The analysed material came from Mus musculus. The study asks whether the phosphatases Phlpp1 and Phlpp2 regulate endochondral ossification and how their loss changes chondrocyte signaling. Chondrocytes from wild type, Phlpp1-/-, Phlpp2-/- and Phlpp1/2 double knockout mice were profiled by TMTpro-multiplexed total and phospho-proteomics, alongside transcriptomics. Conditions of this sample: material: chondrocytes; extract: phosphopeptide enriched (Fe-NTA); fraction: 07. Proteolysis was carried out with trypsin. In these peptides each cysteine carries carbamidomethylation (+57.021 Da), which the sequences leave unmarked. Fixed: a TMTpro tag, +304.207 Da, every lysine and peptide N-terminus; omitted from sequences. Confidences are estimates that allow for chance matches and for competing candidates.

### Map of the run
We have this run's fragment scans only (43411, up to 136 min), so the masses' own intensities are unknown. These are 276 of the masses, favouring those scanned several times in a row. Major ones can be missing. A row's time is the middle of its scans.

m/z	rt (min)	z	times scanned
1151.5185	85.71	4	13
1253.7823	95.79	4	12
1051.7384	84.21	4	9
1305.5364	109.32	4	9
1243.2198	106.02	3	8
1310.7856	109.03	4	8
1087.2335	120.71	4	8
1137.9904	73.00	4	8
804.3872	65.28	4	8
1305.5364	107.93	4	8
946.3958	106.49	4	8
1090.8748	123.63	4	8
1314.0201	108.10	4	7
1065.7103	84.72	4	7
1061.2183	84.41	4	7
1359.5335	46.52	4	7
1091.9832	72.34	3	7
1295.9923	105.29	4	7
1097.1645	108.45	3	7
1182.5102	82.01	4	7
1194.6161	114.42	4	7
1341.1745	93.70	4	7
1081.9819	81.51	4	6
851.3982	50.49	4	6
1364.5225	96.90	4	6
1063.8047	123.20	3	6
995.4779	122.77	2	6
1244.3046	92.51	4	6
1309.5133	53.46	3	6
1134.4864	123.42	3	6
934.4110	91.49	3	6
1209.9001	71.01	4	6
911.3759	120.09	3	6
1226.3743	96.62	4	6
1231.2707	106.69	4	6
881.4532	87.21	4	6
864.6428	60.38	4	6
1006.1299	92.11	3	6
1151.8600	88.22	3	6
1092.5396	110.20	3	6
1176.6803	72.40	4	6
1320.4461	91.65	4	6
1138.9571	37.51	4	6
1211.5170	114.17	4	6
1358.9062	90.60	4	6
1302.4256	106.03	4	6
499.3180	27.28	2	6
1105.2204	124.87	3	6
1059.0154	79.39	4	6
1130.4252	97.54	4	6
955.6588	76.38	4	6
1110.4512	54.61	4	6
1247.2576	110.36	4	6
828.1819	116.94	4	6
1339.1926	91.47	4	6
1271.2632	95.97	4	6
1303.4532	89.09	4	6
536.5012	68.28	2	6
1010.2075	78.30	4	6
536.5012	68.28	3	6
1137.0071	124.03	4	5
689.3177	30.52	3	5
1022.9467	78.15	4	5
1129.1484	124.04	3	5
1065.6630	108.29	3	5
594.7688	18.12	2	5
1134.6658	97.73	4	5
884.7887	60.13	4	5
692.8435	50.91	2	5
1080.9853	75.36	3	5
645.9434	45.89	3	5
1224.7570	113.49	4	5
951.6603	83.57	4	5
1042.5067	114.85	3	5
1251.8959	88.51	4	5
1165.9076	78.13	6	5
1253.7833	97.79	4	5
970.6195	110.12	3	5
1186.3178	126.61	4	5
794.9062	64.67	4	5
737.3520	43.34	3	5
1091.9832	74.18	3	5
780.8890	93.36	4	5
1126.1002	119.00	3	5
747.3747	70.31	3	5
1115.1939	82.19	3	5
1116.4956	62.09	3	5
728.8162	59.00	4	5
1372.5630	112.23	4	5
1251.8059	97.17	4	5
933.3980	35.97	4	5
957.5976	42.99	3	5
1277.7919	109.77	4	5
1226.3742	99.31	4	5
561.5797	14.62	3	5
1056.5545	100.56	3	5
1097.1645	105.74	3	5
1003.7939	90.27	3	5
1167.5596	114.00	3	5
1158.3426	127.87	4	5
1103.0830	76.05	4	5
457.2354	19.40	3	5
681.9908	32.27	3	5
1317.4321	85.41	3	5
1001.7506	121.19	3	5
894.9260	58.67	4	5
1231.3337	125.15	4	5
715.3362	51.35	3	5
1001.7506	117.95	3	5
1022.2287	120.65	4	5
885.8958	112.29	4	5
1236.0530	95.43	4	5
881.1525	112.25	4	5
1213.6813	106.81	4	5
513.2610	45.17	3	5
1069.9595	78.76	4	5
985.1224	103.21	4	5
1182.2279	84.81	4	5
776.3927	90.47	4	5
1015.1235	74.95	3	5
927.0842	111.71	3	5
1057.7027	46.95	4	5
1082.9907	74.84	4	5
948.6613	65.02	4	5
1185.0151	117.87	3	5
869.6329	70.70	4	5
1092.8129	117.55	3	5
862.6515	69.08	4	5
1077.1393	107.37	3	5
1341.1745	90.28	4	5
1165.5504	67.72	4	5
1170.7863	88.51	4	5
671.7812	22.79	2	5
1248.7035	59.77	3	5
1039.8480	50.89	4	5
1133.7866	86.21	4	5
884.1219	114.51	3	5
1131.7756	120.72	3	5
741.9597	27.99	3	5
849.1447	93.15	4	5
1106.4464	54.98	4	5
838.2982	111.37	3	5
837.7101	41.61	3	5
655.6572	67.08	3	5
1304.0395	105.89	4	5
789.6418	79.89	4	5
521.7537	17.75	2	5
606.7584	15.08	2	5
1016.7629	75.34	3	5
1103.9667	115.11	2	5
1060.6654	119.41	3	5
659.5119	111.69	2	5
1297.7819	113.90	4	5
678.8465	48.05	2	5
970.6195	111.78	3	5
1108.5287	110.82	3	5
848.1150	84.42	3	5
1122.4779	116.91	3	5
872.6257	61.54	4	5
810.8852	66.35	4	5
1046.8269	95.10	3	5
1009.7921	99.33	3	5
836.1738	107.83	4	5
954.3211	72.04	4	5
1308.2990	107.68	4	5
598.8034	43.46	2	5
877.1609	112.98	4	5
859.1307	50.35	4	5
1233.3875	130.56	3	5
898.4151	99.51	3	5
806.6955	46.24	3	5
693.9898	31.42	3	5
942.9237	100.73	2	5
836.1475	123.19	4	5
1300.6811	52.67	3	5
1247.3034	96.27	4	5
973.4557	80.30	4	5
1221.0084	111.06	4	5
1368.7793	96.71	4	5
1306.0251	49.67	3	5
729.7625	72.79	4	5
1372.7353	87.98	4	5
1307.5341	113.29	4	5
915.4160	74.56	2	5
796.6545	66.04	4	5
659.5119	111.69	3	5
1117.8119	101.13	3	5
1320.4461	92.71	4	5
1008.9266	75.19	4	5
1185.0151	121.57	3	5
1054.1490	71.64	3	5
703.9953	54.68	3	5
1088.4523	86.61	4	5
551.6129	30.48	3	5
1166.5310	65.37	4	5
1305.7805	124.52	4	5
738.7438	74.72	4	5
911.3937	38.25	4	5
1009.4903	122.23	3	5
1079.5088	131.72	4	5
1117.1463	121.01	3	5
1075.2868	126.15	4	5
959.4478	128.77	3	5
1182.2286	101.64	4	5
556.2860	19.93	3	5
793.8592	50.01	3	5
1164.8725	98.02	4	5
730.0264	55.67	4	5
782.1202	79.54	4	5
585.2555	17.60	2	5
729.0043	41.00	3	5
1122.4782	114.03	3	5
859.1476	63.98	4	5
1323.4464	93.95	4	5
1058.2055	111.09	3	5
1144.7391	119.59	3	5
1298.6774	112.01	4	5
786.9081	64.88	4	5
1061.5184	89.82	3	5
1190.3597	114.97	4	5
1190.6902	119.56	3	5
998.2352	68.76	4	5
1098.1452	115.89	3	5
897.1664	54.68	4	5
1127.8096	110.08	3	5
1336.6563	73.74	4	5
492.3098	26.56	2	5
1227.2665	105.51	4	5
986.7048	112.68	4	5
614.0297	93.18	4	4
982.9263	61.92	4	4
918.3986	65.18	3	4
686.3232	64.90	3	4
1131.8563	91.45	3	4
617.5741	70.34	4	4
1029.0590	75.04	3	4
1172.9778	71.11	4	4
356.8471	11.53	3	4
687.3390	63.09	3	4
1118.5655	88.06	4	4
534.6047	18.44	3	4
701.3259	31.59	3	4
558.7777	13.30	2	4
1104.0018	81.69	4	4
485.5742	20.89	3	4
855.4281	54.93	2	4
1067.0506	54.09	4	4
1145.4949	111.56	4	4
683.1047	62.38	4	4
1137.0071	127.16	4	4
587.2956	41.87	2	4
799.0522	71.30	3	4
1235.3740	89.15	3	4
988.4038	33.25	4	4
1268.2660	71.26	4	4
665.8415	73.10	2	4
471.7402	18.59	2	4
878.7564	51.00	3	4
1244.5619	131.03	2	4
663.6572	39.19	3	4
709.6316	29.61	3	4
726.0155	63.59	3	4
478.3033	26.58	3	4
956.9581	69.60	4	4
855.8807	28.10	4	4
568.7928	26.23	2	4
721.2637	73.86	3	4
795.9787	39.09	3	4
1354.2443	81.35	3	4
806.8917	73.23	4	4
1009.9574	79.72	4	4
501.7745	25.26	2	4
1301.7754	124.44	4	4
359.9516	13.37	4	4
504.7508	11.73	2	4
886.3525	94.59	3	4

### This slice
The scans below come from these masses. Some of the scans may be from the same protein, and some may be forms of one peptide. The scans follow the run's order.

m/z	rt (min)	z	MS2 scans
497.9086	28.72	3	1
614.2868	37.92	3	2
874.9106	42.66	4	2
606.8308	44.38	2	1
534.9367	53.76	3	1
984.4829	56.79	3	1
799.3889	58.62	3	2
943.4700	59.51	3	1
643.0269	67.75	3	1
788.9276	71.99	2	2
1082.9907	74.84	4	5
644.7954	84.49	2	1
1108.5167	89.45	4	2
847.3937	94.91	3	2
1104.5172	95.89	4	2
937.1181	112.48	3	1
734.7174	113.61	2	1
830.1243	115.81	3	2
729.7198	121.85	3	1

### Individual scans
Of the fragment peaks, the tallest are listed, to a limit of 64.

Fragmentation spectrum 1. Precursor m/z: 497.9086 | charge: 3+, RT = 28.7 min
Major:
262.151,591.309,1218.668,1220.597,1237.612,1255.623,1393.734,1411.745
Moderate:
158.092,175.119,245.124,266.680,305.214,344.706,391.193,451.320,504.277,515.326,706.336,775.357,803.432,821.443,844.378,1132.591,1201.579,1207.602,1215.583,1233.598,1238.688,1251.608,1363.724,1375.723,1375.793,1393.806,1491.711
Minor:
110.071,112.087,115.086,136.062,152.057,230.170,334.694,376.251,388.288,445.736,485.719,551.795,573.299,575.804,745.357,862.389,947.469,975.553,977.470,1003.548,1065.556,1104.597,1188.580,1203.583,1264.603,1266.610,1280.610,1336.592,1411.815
ID: ARSS(ph)DSLESR 0.75; or ARS(ph)SDSLESR 0.20
Source protein: Torsin-1A-interacting protein 1 (Tor1aip1, Q921T2)
Assignments for the leading candidate: 112.087 imm(R-NH3) | 158.092 y1-NH3 | 175.119 y1 | 245.124 y2-NH3 | 262.151 y2 | 266.680 b2 2+ | 305.214 whole tag | 344.706 b4-H3PO4 2+ | 376.251 b1 | 391.193 y3 | 445.736 b6-H3PO4 2+ | 485.719 b6-H2O 2+ | 504.277 y4 | 515.326 b2-NH3 | 573.299 y5-H2O | 591.309 y5 | 706.336 y6 | 775.357 y7-H3PO4 | 803.432 b5-H3PO4 | 862.389 y8-H3PO4 | 1003.548 b7-H3PO4 | 1132.591 b8-H3PO4 | 1491.711 precursor

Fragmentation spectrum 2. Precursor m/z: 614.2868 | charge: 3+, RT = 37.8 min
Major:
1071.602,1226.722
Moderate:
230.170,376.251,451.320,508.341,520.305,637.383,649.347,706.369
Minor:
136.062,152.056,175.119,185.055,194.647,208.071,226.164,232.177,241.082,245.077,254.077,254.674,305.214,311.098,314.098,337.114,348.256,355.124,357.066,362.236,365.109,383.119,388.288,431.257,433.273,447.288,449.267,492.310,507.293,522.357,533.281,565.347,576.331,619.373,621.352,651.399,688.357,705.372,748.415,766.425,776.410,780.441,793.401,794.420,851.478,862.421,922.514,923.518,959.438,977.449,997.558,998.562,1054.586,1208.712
ID: GSAEGSS(ph)DEEGK 0.95
Source protein: Hepatoma-derived growth factor (Hdgf, P51859)
Assignments: 226.164 y1 2+ | 254.674 y2 2+ | 305.214 whole tag | 362.236 b1 | 431.257 b2-H2O | 449.267 b2 | 451.320 y1 | 492.310 a3 | 508.341 y2 | 520.305 b3 | 619.373 y3-H2O | 621.352 a4 | 637.383 y3 | 649.347 b4 | 688.357 b5-H2O | 706.369 b5 | 748.415 y4-H2O | 766.425 y4 | 793.401 b6 | 862.421 b7-H3PO4 | 977.449 b8-H3PO4

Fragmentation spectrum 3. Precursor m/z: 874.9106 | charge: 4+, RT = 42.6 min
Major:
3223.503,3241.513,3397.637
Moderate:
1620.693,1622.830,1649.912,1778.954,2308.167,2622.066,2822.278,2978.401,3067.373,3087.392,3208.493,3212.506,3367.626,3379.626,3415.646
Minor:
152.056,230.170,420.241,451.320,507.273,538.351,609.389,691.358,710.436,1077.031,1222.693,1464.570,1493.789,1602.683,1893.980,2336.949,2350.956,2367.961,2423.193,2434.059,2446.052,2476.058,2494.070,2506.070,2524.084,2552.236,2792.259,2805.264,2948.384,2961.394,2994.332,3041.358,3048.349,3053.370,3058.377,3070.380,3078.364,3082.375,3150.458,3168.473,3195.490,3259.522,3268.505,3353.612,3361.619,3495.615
ID: DSPSS(ph)SEDREEDEPSSRPVTSQTASK 0.65; or DSPSSS(ph)EDREEDEPSSRPVTSQTASK 0.30
Source protein: Torsin-1A-interacting protein 1 (Tor1aip1, Q921T2)
Assignments for the leading candidate: 420.241 b1 | 451.320 y1 | 507.273 b2 | 538.351 y2 | 609.389 y3 | 691.358 b4 | 710.436 y4 | 1222.693 y9 | 1620.693 b12-H3PO4 | 1649.912 y13 | 1778.954 y14 | 1893.980 y15 | 2308.167 y18 | 2423.193 y19 | 2552.236 y20

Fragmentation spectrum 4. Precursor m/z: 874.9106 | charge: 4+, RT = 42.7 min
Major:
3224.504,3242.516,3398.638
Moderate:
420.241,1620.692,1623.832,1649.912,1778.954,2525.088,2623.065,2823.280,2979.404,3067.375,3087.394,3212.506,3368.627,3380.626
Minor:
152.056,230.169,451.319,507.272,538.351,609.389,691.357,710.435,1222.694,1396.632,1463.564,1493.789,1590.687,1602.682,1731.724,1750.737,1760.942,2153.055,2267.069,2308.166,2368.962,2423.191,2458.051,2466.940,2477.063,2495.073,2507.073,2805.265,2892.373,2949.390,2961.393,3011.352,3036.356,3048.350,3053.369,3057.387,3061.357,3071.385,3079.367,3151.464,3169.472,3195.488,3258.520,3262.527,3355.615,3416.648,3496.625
ID: DSPSS(ph)SEDREEDEPSSRPVTSQTASK 0.60; or DSPSSS(ph)EDREEDEPSSRPVTSQTASK 0.25
Source protein: Torsin-1A-interacting protein 1 (Tor1aip1, Q921T2)
Assignments for the leading candidate: 420.241 b1 | 451.319 y1 | 507.272 b2 | 538.351 y2 | 609.389 y3 | 691.357 b4 | 710.435 y4 | 1222.694 y9 | 1620.692 b12-H3PO4 | 1649.912 y13 | 1760.942 y14-H2O | 1778.954 y14 | 2308.166 y18 | 2423.191 y19 | 2892.373 y24-H3PO4 | 2979.404 y25-H3PO4 | 3496.625 precursor

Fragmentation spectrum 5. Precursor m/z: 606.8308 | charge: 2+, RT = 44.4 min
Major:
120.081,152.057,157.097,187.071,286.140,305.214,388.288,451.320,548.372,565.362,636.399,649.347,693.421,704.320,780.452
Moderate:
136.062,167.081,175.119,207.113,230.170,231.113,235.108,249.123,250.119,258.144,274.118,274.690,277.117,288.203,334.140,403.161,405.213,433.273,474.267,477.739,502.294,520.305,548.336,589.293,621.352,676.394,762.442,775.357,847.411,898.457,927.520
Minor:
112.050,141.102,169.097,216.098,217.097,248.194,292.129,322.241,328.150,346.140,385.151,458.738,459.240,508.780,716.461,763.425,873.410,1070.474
ID: QSELFER 0.30
Source protein: Alpha-2,8-sialyltransferase 8E (St8sia5, P70126), if the peptide is right
Assignments: 120.081 imm(F) | 175.119 y1 | 305.214 whole tag | 433.273 b1 | 502.294 b2-H2O | 520.305 b2 | 621.352 a3 | 649.347 b3

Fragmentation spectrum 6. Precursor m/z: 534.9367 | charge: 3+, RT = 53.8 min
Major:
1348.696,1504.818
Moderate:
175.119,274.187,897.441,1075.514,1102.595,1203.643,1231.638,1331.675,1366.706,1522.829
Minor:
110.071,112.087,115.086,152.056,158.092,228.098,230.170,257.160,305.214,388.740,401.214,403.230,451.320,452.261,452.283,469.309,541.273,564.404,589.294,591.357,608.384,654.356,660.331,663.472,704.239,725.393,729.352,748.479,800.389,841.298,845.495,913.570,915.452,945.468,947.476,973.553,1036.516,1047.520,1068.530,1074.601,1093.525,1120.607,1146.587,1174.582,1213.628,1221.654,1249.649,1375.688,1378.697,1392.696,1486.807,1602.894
ID: FRPAS(ph)AGEEVR 0.99
Source protein: Torsin-1A-interacting protein 1 (Tor1aip1, Q921T2)
Assignments: 112.087 imm(R-NH3) | 158.092 y1-NH3 | 175.119 y1 | 257.160 y2-NH3 | 274.187 y2 | 305.214 whole tag | 388.740 b4 2+ | 403.230 y3 | 452.283 b1 | 589.294 y5 | 591.357 b2-NH3 | 608.384 b2 | 660.331 y6 | 729.352 y7-H3PO4 | 800.389 y8-H3PO4 | 845.495 b5-H3PO4 | 897.441 y9-H3PO4 | 973.553 b7-H3PO4 | 1102.595 b8-H3PO4 | 1231.638 b9-H3PO4

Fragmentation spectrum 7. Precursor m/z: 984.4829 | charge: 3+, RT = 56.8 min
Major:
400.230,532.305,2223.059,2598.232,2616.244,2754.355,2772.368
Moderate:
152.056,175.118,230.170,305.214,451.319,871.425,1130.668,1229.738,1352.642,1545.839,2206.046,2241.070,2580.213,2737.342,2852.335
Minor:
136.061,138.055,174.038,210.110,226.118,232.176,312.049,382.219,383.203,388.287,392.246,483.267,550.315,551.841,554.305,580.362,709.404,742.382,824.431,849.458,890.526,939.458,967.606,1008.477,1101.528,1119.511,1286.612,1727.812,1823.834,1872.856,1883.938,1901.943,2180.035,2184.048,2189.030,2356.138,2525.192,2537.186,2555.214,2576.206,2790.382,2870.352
ID: TKEYVSNDATQS(ph)DDEEK 0.70; or TKEYVSNDAT(ph)QSDDEEK 0.20
Source protein: WD repeat-containing protein 44 (Wdr44, Q6NVE8)
Assignments for the leading candidate: 305.214 whole tag | 451.319 y1 | 580.362 y2 | 709.404 y3 | 824.431 y4 | 939.458 y5 | 967.606 b3 | 1008.477 y6-H3PO4 | 1130.668 b4 | 1229.738 b5 | 1545.839 b8

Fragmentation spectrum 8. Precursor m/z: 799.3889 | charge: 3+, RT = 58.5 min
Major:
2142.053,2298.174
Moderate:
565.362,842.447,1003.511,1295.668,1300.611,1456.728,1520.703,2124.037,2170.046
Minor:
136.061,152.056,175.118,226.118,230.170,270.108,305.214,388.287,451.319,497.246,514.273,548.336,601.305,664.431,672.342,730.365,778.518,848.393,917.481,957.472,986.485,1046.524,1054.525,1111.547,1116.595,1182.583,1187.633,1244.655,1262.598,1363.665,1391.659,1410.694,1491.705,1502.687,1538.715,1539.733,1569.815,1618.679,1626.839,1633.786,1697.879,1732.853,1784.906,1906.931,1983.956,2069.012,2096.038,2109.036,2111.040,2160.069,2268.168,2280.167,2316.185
ID: S(ph)AASREDLAGPDIGASPQGGR 0.65; or SAAS(ph)REDLAGPDIGASPQGGR 0.30
Source protein: Ras-specific guanine nucleotide-releasing factor RalGPS2 (Ralgps2, Q9ERD6)
Assignments for the leading candidate: 175.118 y1 | 226.118 internal-AGP | 270.108 internal-GPD | 305.214 whole tag | 497.246 y5-NH3 | 514.273 y5 | 601.305 y6 | 672.342 y7 | 842.447 y9 | 957.472 y10 | 1003.511 b7-H3PO4 | 1054.525 y11 | 1111.547 y12 | 1116.595 b8-H3PO4 | 1182.583 y13 | 1187.633 b9-H3PO4 | 1244.655 b10-H3PO4 | 1295.668 y14 | 1410.694 y15 | 1456.728 b12-H3PO4 | 1539.733 y16 | 1569.815 b13-H3PO4 | 1626.839 b14-H3PO4 | 1697.879 b15-H3PO4 | 1784.906 b16-H3PO4 | 1906.931 y20-H2O

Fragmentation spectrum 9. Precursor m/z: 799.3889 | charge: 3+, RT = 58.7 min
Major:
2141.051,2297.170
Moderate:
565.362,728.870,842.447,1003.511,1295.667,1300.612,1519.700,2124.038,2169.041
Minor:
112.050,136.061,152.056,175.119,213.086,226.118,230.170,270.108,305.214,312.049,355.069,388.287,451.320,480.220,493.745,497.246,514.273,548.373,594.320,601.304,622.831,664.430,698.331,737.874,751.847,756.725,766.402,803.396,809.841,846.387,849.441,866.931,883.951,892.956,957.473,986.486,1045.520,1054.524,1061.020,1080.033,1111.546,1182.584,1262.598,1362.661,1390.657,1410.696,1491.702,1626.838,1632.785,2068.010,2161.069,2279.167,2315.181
ID: S(ph)AASREDLAGPDIGASPQGGR 0.75; or SAAS(ph)REDLAGPDIGASPQGGR 0.25
Source protein: Ras-specific guanine nucleotide-releasing factor RalGPS2 (Ralgps2, Q9ERD6)
Assignments for the leading candidate: 175.119 y1 | 226.118 internal-AGP | 270.108 internal-GPD | 305.214 whole tag | 497.246 y5-NH3 | 514.273 y5 | 594.320 b9-H3PO4 2+ | 601.304 y6 | 622.831 b10-H3PO4 2+ | 728.870 b12-H3PO4 2+ | 842.447 y9 | 849.441 b15-H3PO4 2+ | 892.956 b16-H3PO4 2+ | 957.473 y10 | 1003.511 b7-H3PO4 | 1054.524 y11 | 1111.546 y12 | 1182.584 y13 | 1295.667 y14 | 1410.696 y15 | 1626.838 b14-H3PO4

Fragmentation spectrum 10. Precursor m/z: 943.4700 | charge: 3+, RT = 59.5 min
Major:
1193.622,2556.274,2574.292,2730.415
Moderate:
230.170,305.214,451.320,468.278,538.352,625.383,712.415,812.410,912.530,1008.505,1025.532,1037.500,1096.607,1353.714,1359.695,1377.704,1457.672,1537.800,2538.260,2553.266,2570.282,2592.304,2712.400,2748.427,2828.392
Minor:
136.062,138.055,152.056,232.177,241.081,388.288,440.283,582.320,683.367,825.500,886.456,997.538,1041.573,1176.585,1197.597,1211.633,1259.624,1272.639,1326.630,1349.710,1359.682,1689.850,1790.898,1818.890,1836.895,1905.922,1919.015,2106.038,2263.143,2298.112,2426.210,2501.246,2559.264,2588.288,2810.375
ID: YNTEGRVS(ph)PSPSQESLSSSK 0.55; or YNTEGRVSPS(ph)PSQESLSSSK 0.40
Source protein: WD repeat-containing protein 44 (Wdr44, Q6NVE8)
Assignments for the leading candidate: 305.214 whole tag | 440.283 a1 | 451.320 y1 | 468.278 b1 | 538.352 y2 | 582.320 b2 | 625.383 y3 | 683.367 b3 | 712.415 y4 | 812.410 b4 | 825.500 y5 | 912.530 y6 | 997.538 a6 | 1008.505 b6-NH3 | 1025.532 b6 | 1041.573 y7 | 1193.622 b8-H3PO4 | 1353.714 y10 | 1377.704 b10-H3PO4 | 1457.672 b10-H2O | 1537.800 y12 | 1689.850 b13-H3PO4 | 1818.890 b14-H3PO4 | 1905.922 b15-H3PO4 | 1919.015 y16-H3PO4 | 2106.038 b17-H3PO4 | 2263.143 y19-H3PO4 | 2828.392 precursor

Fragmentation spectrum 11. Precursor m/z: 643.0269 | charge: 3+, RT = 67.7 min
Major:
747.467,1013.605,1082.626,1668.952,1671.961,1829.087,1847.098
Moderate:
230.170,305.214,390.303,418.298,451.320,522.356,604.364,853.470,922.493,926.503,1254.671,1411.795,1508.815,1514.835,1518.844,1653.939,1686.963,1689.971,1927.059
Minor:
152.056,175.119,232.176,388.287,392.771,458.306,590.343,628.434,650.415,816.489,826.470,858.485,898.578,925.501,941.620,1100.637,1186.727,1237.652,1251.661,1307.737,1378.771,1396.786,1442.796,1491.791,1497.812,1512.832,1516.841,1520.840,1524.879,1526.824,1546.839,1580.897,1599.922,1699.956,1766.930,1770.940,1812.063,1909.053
ID: LPLRNDS(ph)PQAK 0.99
Source protein: Zinc finger CCHC domain-containing protein 9 (Zcchc9, Q8R1J3)
Assignments: 305.214 whole tag | 390.303 a1 | 392.771 b4 2+ | 418.298 b1 | 451.320 y1 | 522.356 y2 | 590.343 b8-H3PO4 2+ | 628.434 b3 | 650.415 y3 | 747.467 y4 | 816.489 y5-H3PO4 | 898.578 b5 | 1013.605 b6 | 1082.626 b7-H3PO4 | 1307.737 b9-H3PO4 | 1378.771 b10-H3PO4 | 1411.795 y10-H3PO4 | 1927.059 precursor

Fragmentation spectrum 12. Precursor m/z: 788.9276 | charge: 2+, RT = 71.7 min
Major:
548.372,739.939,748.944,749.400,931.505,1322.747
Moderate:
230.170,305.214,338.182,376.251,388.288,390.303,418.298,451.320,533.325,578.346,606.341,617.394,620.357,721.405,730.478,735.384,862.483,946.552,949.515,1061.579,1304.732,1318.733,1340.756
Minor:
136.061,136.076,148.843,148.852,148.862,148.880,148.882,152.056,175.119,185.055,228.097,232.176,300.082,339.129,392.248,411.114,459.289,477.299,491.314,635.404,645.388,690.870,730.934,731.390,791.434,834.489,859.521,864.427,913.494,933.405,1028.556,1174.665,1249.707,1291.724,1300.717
ID: IDSEIS(ph)PK 0.99
Source protein: ESF1 homolog (Esf1, Q3V1V3)
Assignments: 305.214 whole tag | 390.303 a1 | 418.298 b1 | 451.320 y1 | 533.325 b2 | 548.372 y2 | 617.394 y3-H3PO4 | 620.357 b3 | 721.405 a4 | 730.478 y4-H3PO4 | 731.390 b4-H2O | 739.939 precursor-H3PO4 2+ | 749.400 b4 | 834.489 a5 | 859.521 y5-H3PO4 | 862.483 b5 | 931.505 b6-H3PO4 | 946.552 y6-H3PO4 | 1028.556 b7-H3PO4 | 1061.579 y7-H3PO4

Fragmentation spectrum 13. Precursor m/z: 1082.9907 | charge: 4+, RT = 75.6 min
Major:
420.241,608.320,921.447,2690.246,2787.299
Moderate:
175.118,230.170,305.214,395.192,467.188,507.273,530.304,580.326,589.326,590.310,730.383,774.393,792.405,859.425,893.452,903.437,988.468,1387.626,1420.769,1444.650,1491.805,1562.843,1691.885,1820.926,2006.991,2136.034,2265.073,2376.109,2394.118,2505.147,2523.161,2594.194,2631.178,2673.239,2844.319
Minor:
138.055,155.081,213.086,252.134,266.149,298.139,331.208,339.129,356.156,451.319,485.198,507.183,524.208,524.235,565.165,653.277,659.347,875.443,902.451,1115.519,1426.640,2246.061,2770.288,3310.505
ID: NSTPSEPDS(ph)GQGPPAEEEEGEEEAAKEEAEAQGVR 0.95
Source protein: Hepatoma-derived growth factor (Hdgf, P51859)
Assignments: 155.081 internal-GP | 175.118 y1 | 213.086 internal-PD | 252.134 internal-GPP | 266.149 internal-PPA | 298.139 internal-PAE | 305.214 whole tag | 331.208 y3 | 395.192 internal-PPAE | 524.235 internal-PPAEE | 530.304 y5 | 565.165 internal-PDS(ph)GQ | 589.326 b3-H2O | 590.310 b3-NH3 | 653.277 internal-PPAEEE | 659.347 y6 | 730.383 y7 | 774.393 b5-NH3 | 859.425 y8 | 902.451 b6-H2O | 903.437 b6-NH3 | 988.468 y9 | 1115.519 b8-NH3 | 1420.769 y10 | 1491.805 y11 | 1562.843 y12 | 1691.885 y13 | 1820.926 y14 | 2006.991 y16 | 2136.034 y17 | 2265.073 y18 | 2376.109 y19-H2O | 2394.118 y19 | 2505.147 y20-H2O | 2523.161 y20 | 2594.194 y21 | 2673.239 y22-H2O | 2770.288 y23-H2O

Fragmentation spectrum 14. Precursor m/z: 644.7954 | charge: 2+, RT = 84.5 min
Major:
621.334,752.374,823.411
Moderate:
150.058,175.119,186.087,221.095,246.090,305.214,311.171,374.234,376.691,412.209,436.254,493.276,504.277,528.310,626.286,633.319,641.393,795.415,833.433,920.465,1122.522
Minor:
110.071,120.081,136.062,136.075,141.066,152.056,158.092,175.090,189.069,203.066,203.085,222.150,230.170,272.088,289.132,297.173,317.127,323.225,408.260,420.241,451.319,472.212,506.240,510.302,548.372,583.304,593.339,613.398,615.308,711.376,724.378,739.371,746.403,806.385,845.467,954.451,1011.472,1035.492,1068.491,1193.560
ID: MGQMAMGGAM 0.99
Source protein: Non-POU domain-containing octamer-binding protein (Nono, Q99K48)
Assignments: 150.058 y1 | 158.092 internal-GQ-CO | 186.087 internal-GQ | 189.069 internal-MG | 203.085 y2-H2O | 221.095 y2 | 246.090 internal-MGG | 305.214 whole tag | 317.127 y4-H2O | 408.260 a1 | 436.254 b1 | 493.276 b2 | 593.339 a3 | 621.334 b3 | 724.378 a4 | 752.374 b4 | 795.415 a5 | 806.385 b5-NH3 | 823.411 b5 | 954.451 b6 | 1011.472 b7 | 1068.491 b8

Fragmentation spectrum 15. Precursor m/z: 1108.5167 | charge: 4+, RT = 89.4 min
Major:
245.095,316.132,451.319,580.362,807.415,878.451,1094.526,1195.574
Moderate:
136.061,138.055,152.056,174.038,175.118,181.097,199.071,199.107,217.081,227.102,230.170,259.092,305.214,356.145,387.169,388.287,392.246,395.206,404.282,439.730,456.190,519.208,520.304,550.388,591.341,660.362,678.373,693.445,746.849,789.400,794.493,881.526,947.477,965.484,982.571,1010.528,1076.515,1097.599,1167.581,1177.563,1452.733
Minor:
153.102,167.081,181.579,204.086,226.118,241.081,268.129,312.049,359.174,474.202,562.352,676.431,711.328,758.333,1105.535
ID: SQASEASETPM(ox)AASVAPSTPEEYLS(ph)GPEEDTSTLEK 0.30; or SQASEASETPM(ox)AASVAPST(ph)PEEYLSGPEEDTSTLEK 0.25; or SQASEASETPM(ox)AAS(ph)VAPSTPEEYLSGPEEDTSTLEK 0.15; or SQASEASET(ph)PM(ox)AASVAPSTPEEYLSGPEEDTSTLEK 0.10
Source protein: Melanoma-associated antigen H1 (Mageh1, Q9NWG9)
Assignments for the leading candidate: 181.097 internal-TP-H2O | 199.071 internal-SE-H2O | 199.107 internal-TP | 217.081 internal-SE | 227.102 internal-PE | 241.081 internal-EE-H2O | 245.095 internal-PM(ox) | 259.092 internal-EE | 305.214 whole tag | 316.132 internal-PM(ox)A | 356.145 internal-PEE | 387.169 internal-PM(ox)AA | 392.246 b1 | 451.319 y1 | 474.202 internal-PM(ox)AAS | 519.208 internal-PEEY | 520.304 b2 | 562.352 y2-H2O | 580.362 y2 | 591.341 b3 | 660.362 b4-H2O | 678.373 b4 | 693.445 y3 | 789.400 b5-H2O | 794.493 y4 | 807.415 b5 | 878.451 b6 | 881.526 y5 | 947.477 b7-H2O | 965.484 b7 | 982.571 y6 | 1076.515 b8-H2O | 1094.526 b8 | 1097.599 y7 | 1105.535 y17-H3PO4 2+ | 1167.581 a9 | 1177.563 b9-H2O | 1195.574 b9 | 1452.733 y10

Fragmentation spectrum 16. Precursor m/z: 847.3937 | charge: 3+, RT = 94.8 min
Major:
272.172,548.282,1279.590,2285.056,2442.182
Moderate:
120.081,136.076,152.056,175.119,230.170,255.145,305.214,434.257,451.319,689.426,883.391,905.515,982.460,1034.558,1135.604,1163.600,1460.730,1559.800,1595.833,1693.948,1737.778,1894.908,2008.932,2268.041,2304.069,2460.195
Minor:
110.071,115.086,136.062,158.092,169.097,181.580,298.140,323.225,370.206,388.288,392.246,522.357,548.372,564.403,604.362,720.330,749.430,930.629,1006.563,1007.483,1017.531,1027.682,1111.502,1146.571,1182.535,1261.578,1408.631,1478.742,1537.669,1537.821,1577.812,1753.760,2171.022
ID: EVRFS(ph)EEPAEVYGDFEPR 0.99
Source protein: Torsin-1A-interacting protein 1 (Tor1aip1, Q921T2)
Assignments: 120.081 imm(F) | 136.076 imm(Y) | 158.092 y1-NH3 | 169.097 internal-PA | 175.119 y1 | 255.145 y2-NH3 | 272.172 y2 | 298.140 internal-EPA | 305.214 whole tag | 434.257 b1 | 548.282 y4 | 689.426 b3 | 720.330 y6 | 883.391 y7 | 905.515 b5-H3PO4 | 982.460 y8 | 1034.558 b6-H3PO4 | 1111.502 y9 | 1163.600 b7-H3PO4 | 1182.535 y10 | 1261.578 b7 | 1279.590 y11 | 1408.631 y12 | 1460.730 b10-H3PO4 | 1537.669 y13 | 1559.800 b11-H3PO4 | 1753.760 y15-H3PO4 | 1894.908 b14-H3PO4 | 2008.932 y17-H3PO4 | 2171.022 b16-H3PO4

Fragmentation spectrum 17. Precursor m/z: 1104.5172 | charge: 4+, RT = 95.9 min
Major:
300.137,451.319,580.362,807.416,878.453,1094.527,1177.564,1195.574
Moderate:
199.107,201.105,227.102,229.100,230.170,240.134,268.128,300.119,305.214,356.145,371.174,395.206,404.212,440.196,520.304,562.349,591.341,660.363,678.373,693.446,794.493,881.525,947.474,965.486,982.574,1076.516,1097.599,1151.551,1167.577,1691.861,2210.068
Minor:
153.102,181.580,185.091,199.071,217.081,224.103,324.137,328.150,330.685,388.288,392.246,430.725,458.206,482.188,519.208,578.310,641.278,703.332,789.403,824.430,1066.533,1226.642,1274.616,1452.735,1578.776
ID: SQASEASETPMAASVAPSTPEEYLS(ph)GPEEDTSTLEK 0.85
Source protein: Melanoma-associated antigen H1 (Mageh1, Q9NWG9)
Assignments: 185.091 internal-PS | 199.071 internal-SE-H2O | 199.107 internal-TP | 201.105 internal-PM-CO | 217.081 internal-SE | 227.102 internal-PE | 229.100 internal-PM | 300.137 internal-PMA | 305.214 whole tag | 328.150 internal-ETP | 356.145 internal-PEE | 371.174 internal-PMAA | 392.246 b1 | 451.319 y1 | 458.206 internal-PMAAS | 519.208 internal-PEEY | 520.304 b2 | 562.349 y2-H2O | 580.362 y2 | 591.341 b3 | 641.278 internal-PSTPEE | 660.363 b4-H2O | 678.373 b4 | 693.446 y3 | 789.403 b5-H2O | 794.493 y4 | 807.416 b5 | 878.453 b6 | 881.525 y5 | 947.474 b7-H2O | 965.486 b7 | 982.574 y6 | 1066.533 a8 | 1076.516 b8-H2O | 1094.527 b8 | 1097.599 y7 | 1167.577 a9 | 1177.564 b9-H2O | 1195.574 b9 | 1226.642 y8 | 1274.616 b10-H2O | 1452.735 y10 | 1578.776 y12-H3PO4 | 1691.861 y13-H3PO4 | 2210.068 y17-H3PO4

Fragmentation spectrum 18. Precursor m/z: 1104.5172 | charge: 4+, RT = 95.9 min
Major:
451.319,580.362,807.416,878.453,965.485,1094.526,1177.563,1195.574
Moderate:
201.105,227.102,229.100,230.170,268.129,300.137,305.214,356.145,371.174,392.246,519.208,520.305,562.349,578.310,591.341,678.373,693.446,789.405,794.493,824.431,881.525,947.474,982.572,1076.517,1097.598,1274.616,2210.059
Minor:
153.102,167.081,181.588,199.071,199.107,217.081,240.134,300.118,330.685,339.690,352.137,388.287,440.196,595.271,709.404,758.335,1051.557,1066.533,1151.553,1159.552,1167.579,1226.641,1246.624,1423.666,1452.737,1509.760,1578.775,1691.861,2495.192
Same precursor as scan 17 and at about the same time. Shared peaks include scan 17's y2, y3, y4, y5, y6, y7, y8 and y10.
ID: SQASEASETPMAASVAPSTPEEYLS(ph)GPEEDTSTLEK 0.85; or SQASEASETPMAASVAPST(ph)PEEYLSGPEEDTSTLEK 0.05
Source protein: Melanoma-associated antigen H1 (Mageh1, Q9NWG9)
Assignments for the leading candidate: 199.071 internal-SE-H2O | 199.107 internal-TP | 201.105 internal-PM-CO | 217.081 internal-SE | 227.102 internal-PE | 229.100 internal-PM | 300.137 internal-PMA | 305.214 whole tag | 356.145 internal-PEE | 371.174 internal-PMAA | 392.246 b1 | 451.319 y1 | 519.208 internal-PEEY | 520.305 b2 | 562.349 y2-H2O | 580.362 y2 | 591.341 b3 | 678.373 b4 | 693.446 y3 | 789.405 b5-H2O | 794.493 y4 | 807.416 b5 | 878.453 b6 | 881.525 y5 | 947.474 b7-H2O | 965.485 b7 | 982.572 y6 | 1066.533 a8 | 1076.517 b8-H2O | 1094.526 b8 | 1097.598 y7 | 1167.579 a9 | 1177.563 b9-H2O | 1195.574 b9 | 1226.641 y8 | 1274.616 b10-H2O | 1423.666 b11 | 1452.737 y10 | 1509.760 y11 | 1578.775 y12-H3PO4 | 1691.861 y13-H3PO4 | 2210.059 y17-H3PO4 | 2495.192 y20-H3PO4

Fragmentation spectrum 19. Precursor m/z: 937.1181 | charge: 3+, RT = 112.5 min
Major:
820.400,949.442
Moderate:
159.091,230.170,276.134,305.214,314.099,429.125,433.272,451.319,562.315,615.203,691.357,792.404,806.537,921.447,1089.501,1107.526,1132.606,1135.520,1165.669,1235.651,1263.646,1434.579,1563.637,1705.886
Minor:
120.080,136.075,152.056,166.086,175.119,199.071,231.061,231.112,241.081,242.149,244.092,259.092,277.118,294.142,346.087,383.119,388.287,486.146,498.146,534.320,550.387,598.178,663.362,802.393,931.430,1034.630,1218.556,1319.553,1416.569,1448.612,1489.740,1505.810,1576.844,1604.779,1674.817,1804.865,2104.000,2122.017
ID: no peptide assigned

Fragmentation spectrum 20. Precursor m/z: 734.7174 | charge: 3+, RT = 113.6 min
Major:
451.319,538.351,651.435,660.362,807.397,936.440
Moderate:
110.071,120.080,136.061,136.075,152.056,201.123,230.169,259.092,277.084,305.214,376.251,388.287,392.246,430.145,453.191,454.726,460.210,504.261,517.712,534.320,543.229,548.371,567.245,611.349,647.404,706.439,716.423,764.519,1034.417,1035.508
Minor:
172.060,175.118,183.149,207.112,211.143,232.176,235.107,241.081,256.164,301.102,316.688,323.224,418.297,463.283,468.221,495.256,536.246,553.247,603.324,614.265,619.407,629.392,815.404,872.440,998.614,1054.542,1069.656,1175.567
ID: SAS(ph)QM(ox)EVASFLLSK 0.99
Source protein: Cell division cycle protein 20 homolog (Cdc20, Q9JJ66)
Assignments: 120.080 imm(F) | 201.123 internal-LS | 207.112 internal-SF-CO | 235.107 internal-SF | 277.084 internal-M(ox)E | 305.214 whole tag | 392.246 b1 | 451.319 y1 | 463.283 b2 | 538.351 y2 | 651.435 y3 | 660.362 b4-H3PO4 | 764.519 y4 | 807.397 b5-H3PO4 | 936.440 b6-H3PO4 | 998.614 y6 | 1034.417 b6 | 1035.508 b7-H3PO4 | 1069.656 y7

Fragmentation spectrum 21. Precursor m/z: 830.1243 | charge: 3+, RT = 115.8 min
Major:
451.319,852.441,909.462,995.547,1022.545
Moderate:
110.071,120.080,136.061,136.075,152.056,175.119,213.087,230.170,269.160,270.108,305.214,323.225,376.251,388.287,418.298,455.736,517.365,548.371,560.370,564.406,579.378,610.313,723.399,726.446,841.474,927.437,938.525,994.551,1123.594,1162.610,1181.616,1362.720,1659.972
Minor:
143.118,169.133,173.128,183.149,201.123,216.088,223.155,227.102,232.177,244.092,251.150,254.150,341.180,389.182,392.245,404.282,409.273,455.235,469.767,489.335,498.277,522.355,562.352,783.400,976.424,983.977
ID: SW(diox)IEGLTGLSIGPDFQK 0.90
Source protein: Calponin-2 (Cnn2, Q08093)
Assignments: 120.080 imm(F) | 173.128 internal-LS-CO | 201.123 internal-LS | 213.087 internal-PD | 270.108 internal-GPD | 305.214 whole tag | 392.245 b1 | 451.319 y1 | 469.767 y5 2+ | 498.277 y6 2+ | 562.352 y2-NH3 | 579.378 y2 | 610.313 b2 | 723.399 b3 | 726.446 y3 | 841.474 y4 | 852.441 b4 | 909.462 b5 | 938.525 y5 | 994.551 a6 | 995.547 y6 | 1022.545 b6 | 1123.594 b7 | 1162.610 b8-H2O | 1362.720 b10-H2O

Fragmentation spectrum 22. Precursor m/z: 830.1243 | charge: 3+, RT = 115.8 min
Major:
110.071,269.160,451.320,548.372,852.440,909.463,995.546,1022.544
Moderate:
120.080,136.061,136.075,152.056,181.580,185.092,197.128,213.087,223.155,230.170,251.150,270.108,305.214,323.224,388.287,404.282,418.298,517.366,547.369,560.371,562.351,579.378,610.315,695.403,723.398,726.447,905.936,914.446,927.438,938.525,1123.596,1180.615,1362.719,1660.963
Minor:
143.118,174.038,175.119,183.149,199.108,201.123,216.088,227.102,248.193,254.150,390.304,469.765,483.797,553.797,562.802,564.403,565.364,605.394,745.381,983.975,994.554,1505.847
Same precursor as scan 21 and at about the same time. Shared peaks include that scan's b6, b7, y1, y2, y3, y5, y5 2+ and y6.
ID: SW(diox)IEGLTGLSIGPDFQK 0.90
Source protein: Calponin-2 (Cnn2, Q08093)
Assignments: 120.080 imm(F) | 185.092 internal-PD-CO | 201.123 internal-LS | 213.087 internal-PD | 270.108 internal-GPD | 305.214 whole tag | 451.320 y1 | 469.765 y5 2+ | 562.351 y2-NH3 | 579.378 y2 | 610.315 b2 | 695.403 a3 | 723.398 b3 | 726.447 y3 | 852.440 b4 | 909.463 b5 | 938.525 y5 | 994.554 a6 | 995.546 y6 | 1022.544 b6 | 1123.596 b7 | 1180.615 b8 | 1362.719 b10-H2O

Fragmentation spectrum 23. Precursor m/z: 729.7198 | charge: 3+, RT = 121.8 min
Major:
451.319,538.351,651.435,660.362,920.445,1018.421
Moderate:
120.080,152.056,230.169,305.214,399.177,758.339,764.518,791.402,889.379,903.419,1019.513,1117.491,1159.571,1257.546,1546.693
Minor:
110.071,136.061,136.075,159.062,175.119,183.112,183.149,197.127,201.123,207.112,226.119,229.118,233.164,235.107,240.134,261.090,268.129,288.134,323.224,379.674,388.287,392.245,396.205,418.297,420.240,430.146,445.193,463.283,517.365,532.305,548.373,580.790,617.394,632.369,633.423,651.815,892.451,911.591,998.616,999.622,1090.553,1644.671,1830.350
ID: SAS(ph)QMEVASFLLSK via the M+1 peak 0.99
Source protein: Cell division cycle protein 20 homolog (Cdc20, Q9JJ66)
Assignments: 120.080 imm(F) | 183.112 internal-LS-H2O | 201.123 internal-LS | 207.112 internal-SF-CO | 229.118 internal-EV | 235.107 internal-SF | 261.090 internal-ME | 305.214 whole tag | 392.245 b1 | 451.319 y1 | 463.283 b2 | 532.305 b3-H3PO4 | 538.351 y2 | 633.423 y3-H2O | 651.435 y3 | 660.362 b4-H3PO4 | 758.339 b4 | 764.518 y4 | 791.402 b5-H3PO4 | 889.379 b5 | 911.591 y5 | 920.445 b6-H3PO4 | 998.616 y6 | 999.622 y6 M+1 | 1018.421 b6 | 1019.513 b7-H3PO4 | 1090.553 b8-H3PO4 | 1117.491 b7 | 1257.546 b9-H2O

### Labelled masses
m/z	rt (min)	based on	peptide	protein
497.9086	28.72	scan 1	ARSS(ph)DSLESR (site uncertain)	Tor1aip1
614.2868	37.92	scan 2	GSAEGSS(ph)DEEGK	Hdgf
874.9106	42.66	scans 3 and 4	DSPSS(ph)SEDREEDEPSSRPVTSQTASK (site uncertain)	Tor1aip1
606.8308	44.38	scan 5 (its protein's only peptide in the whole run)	QSELFER (only a guess)	St8sia5, if the peptide is right (rests on one peptide)
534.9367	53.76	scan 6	FRPAS(ph)AGEEVR	Tor1aip1
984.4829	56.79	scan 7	TKEYVSNDATQS(ph)DDEEK (site uncertain)	Wdr44
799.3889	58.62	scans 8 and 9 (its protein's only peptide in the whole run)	S(ph)AASREDLAGPDIGASPQGGR (site uncertain)	Ralgps2 (rests on one peptide)
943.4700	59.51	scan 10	YNTEGRVS(ph)PSPSQESLSSSK (site uncertain)	Wdr44
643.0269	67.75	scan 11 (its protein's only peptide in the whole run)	LPLRNDS(ph)PQAK	Zcchc9 (rests on one peptide)
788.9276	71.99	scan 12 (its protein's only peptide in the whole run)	IDSEIS(ph)PK	Esf1 (rests on one peptide)
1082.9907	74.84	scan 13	NSTPSEPDS(ph)GQGPPAEEEEGEEEAAKEEAEAQGVR	Hdgf
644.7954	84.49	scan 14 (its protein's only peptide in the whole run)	MGQMAMGGAM	Nono (rests on one peptide)
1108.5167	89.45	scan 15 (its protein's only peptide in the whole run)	SQASEASETPM(ox)AASVAPSTPEEYLS(ph)GPEEDTSTLEK (site uncertain)	Mageh1 (rests on one peptide)
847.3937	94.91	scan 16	EVRFS(ph)EEPAEVYGDFEPR	Tor1aip1
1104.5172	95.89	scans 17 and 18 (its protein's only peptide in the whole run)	SQASEASETPMAASVAPSTPEEYLS(ph)GPEEDTSTLEK	Mageh1 (rests on one peptide)
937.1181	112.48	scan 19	no label	-
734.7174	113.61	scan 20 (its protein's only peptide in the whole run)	SAS(ph)QM(ox)EVASFLLSK	Cdc20 (rests on one peptide)
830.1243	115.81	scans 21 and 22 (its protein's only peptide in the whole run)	SW(diox)IEGLTGLSIGPDFQK	Cnn2 (rests on one peptide)
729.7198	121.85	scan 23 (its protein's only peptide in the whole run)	SAS(ph)QMEVASFLLSK via the M+1 peak	Cdc20 (rests on one peptide)

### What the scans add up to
- Scans 1, 3, 4, 6 and 16: 4 peptides of Torsin-1A-interacting protein 1 (Tor1aip1, Q921T2). These scans cover residues 56-73, 90-100, 150-175 and 250-259 of its 595 residues.
- Scans 2 and 13: 2 peptides of Hepatoma-derived growth factor (Hdgf, P51859). These scans cover residues 127-138 and 198-232 of its 237 residues.
- Scans 7 and 10: 2 peptides of WD repeat-containing protein 44 (Wdr44, Q6NVE8). These scans cover residues 394-410 and 556-575 of its 915 residues.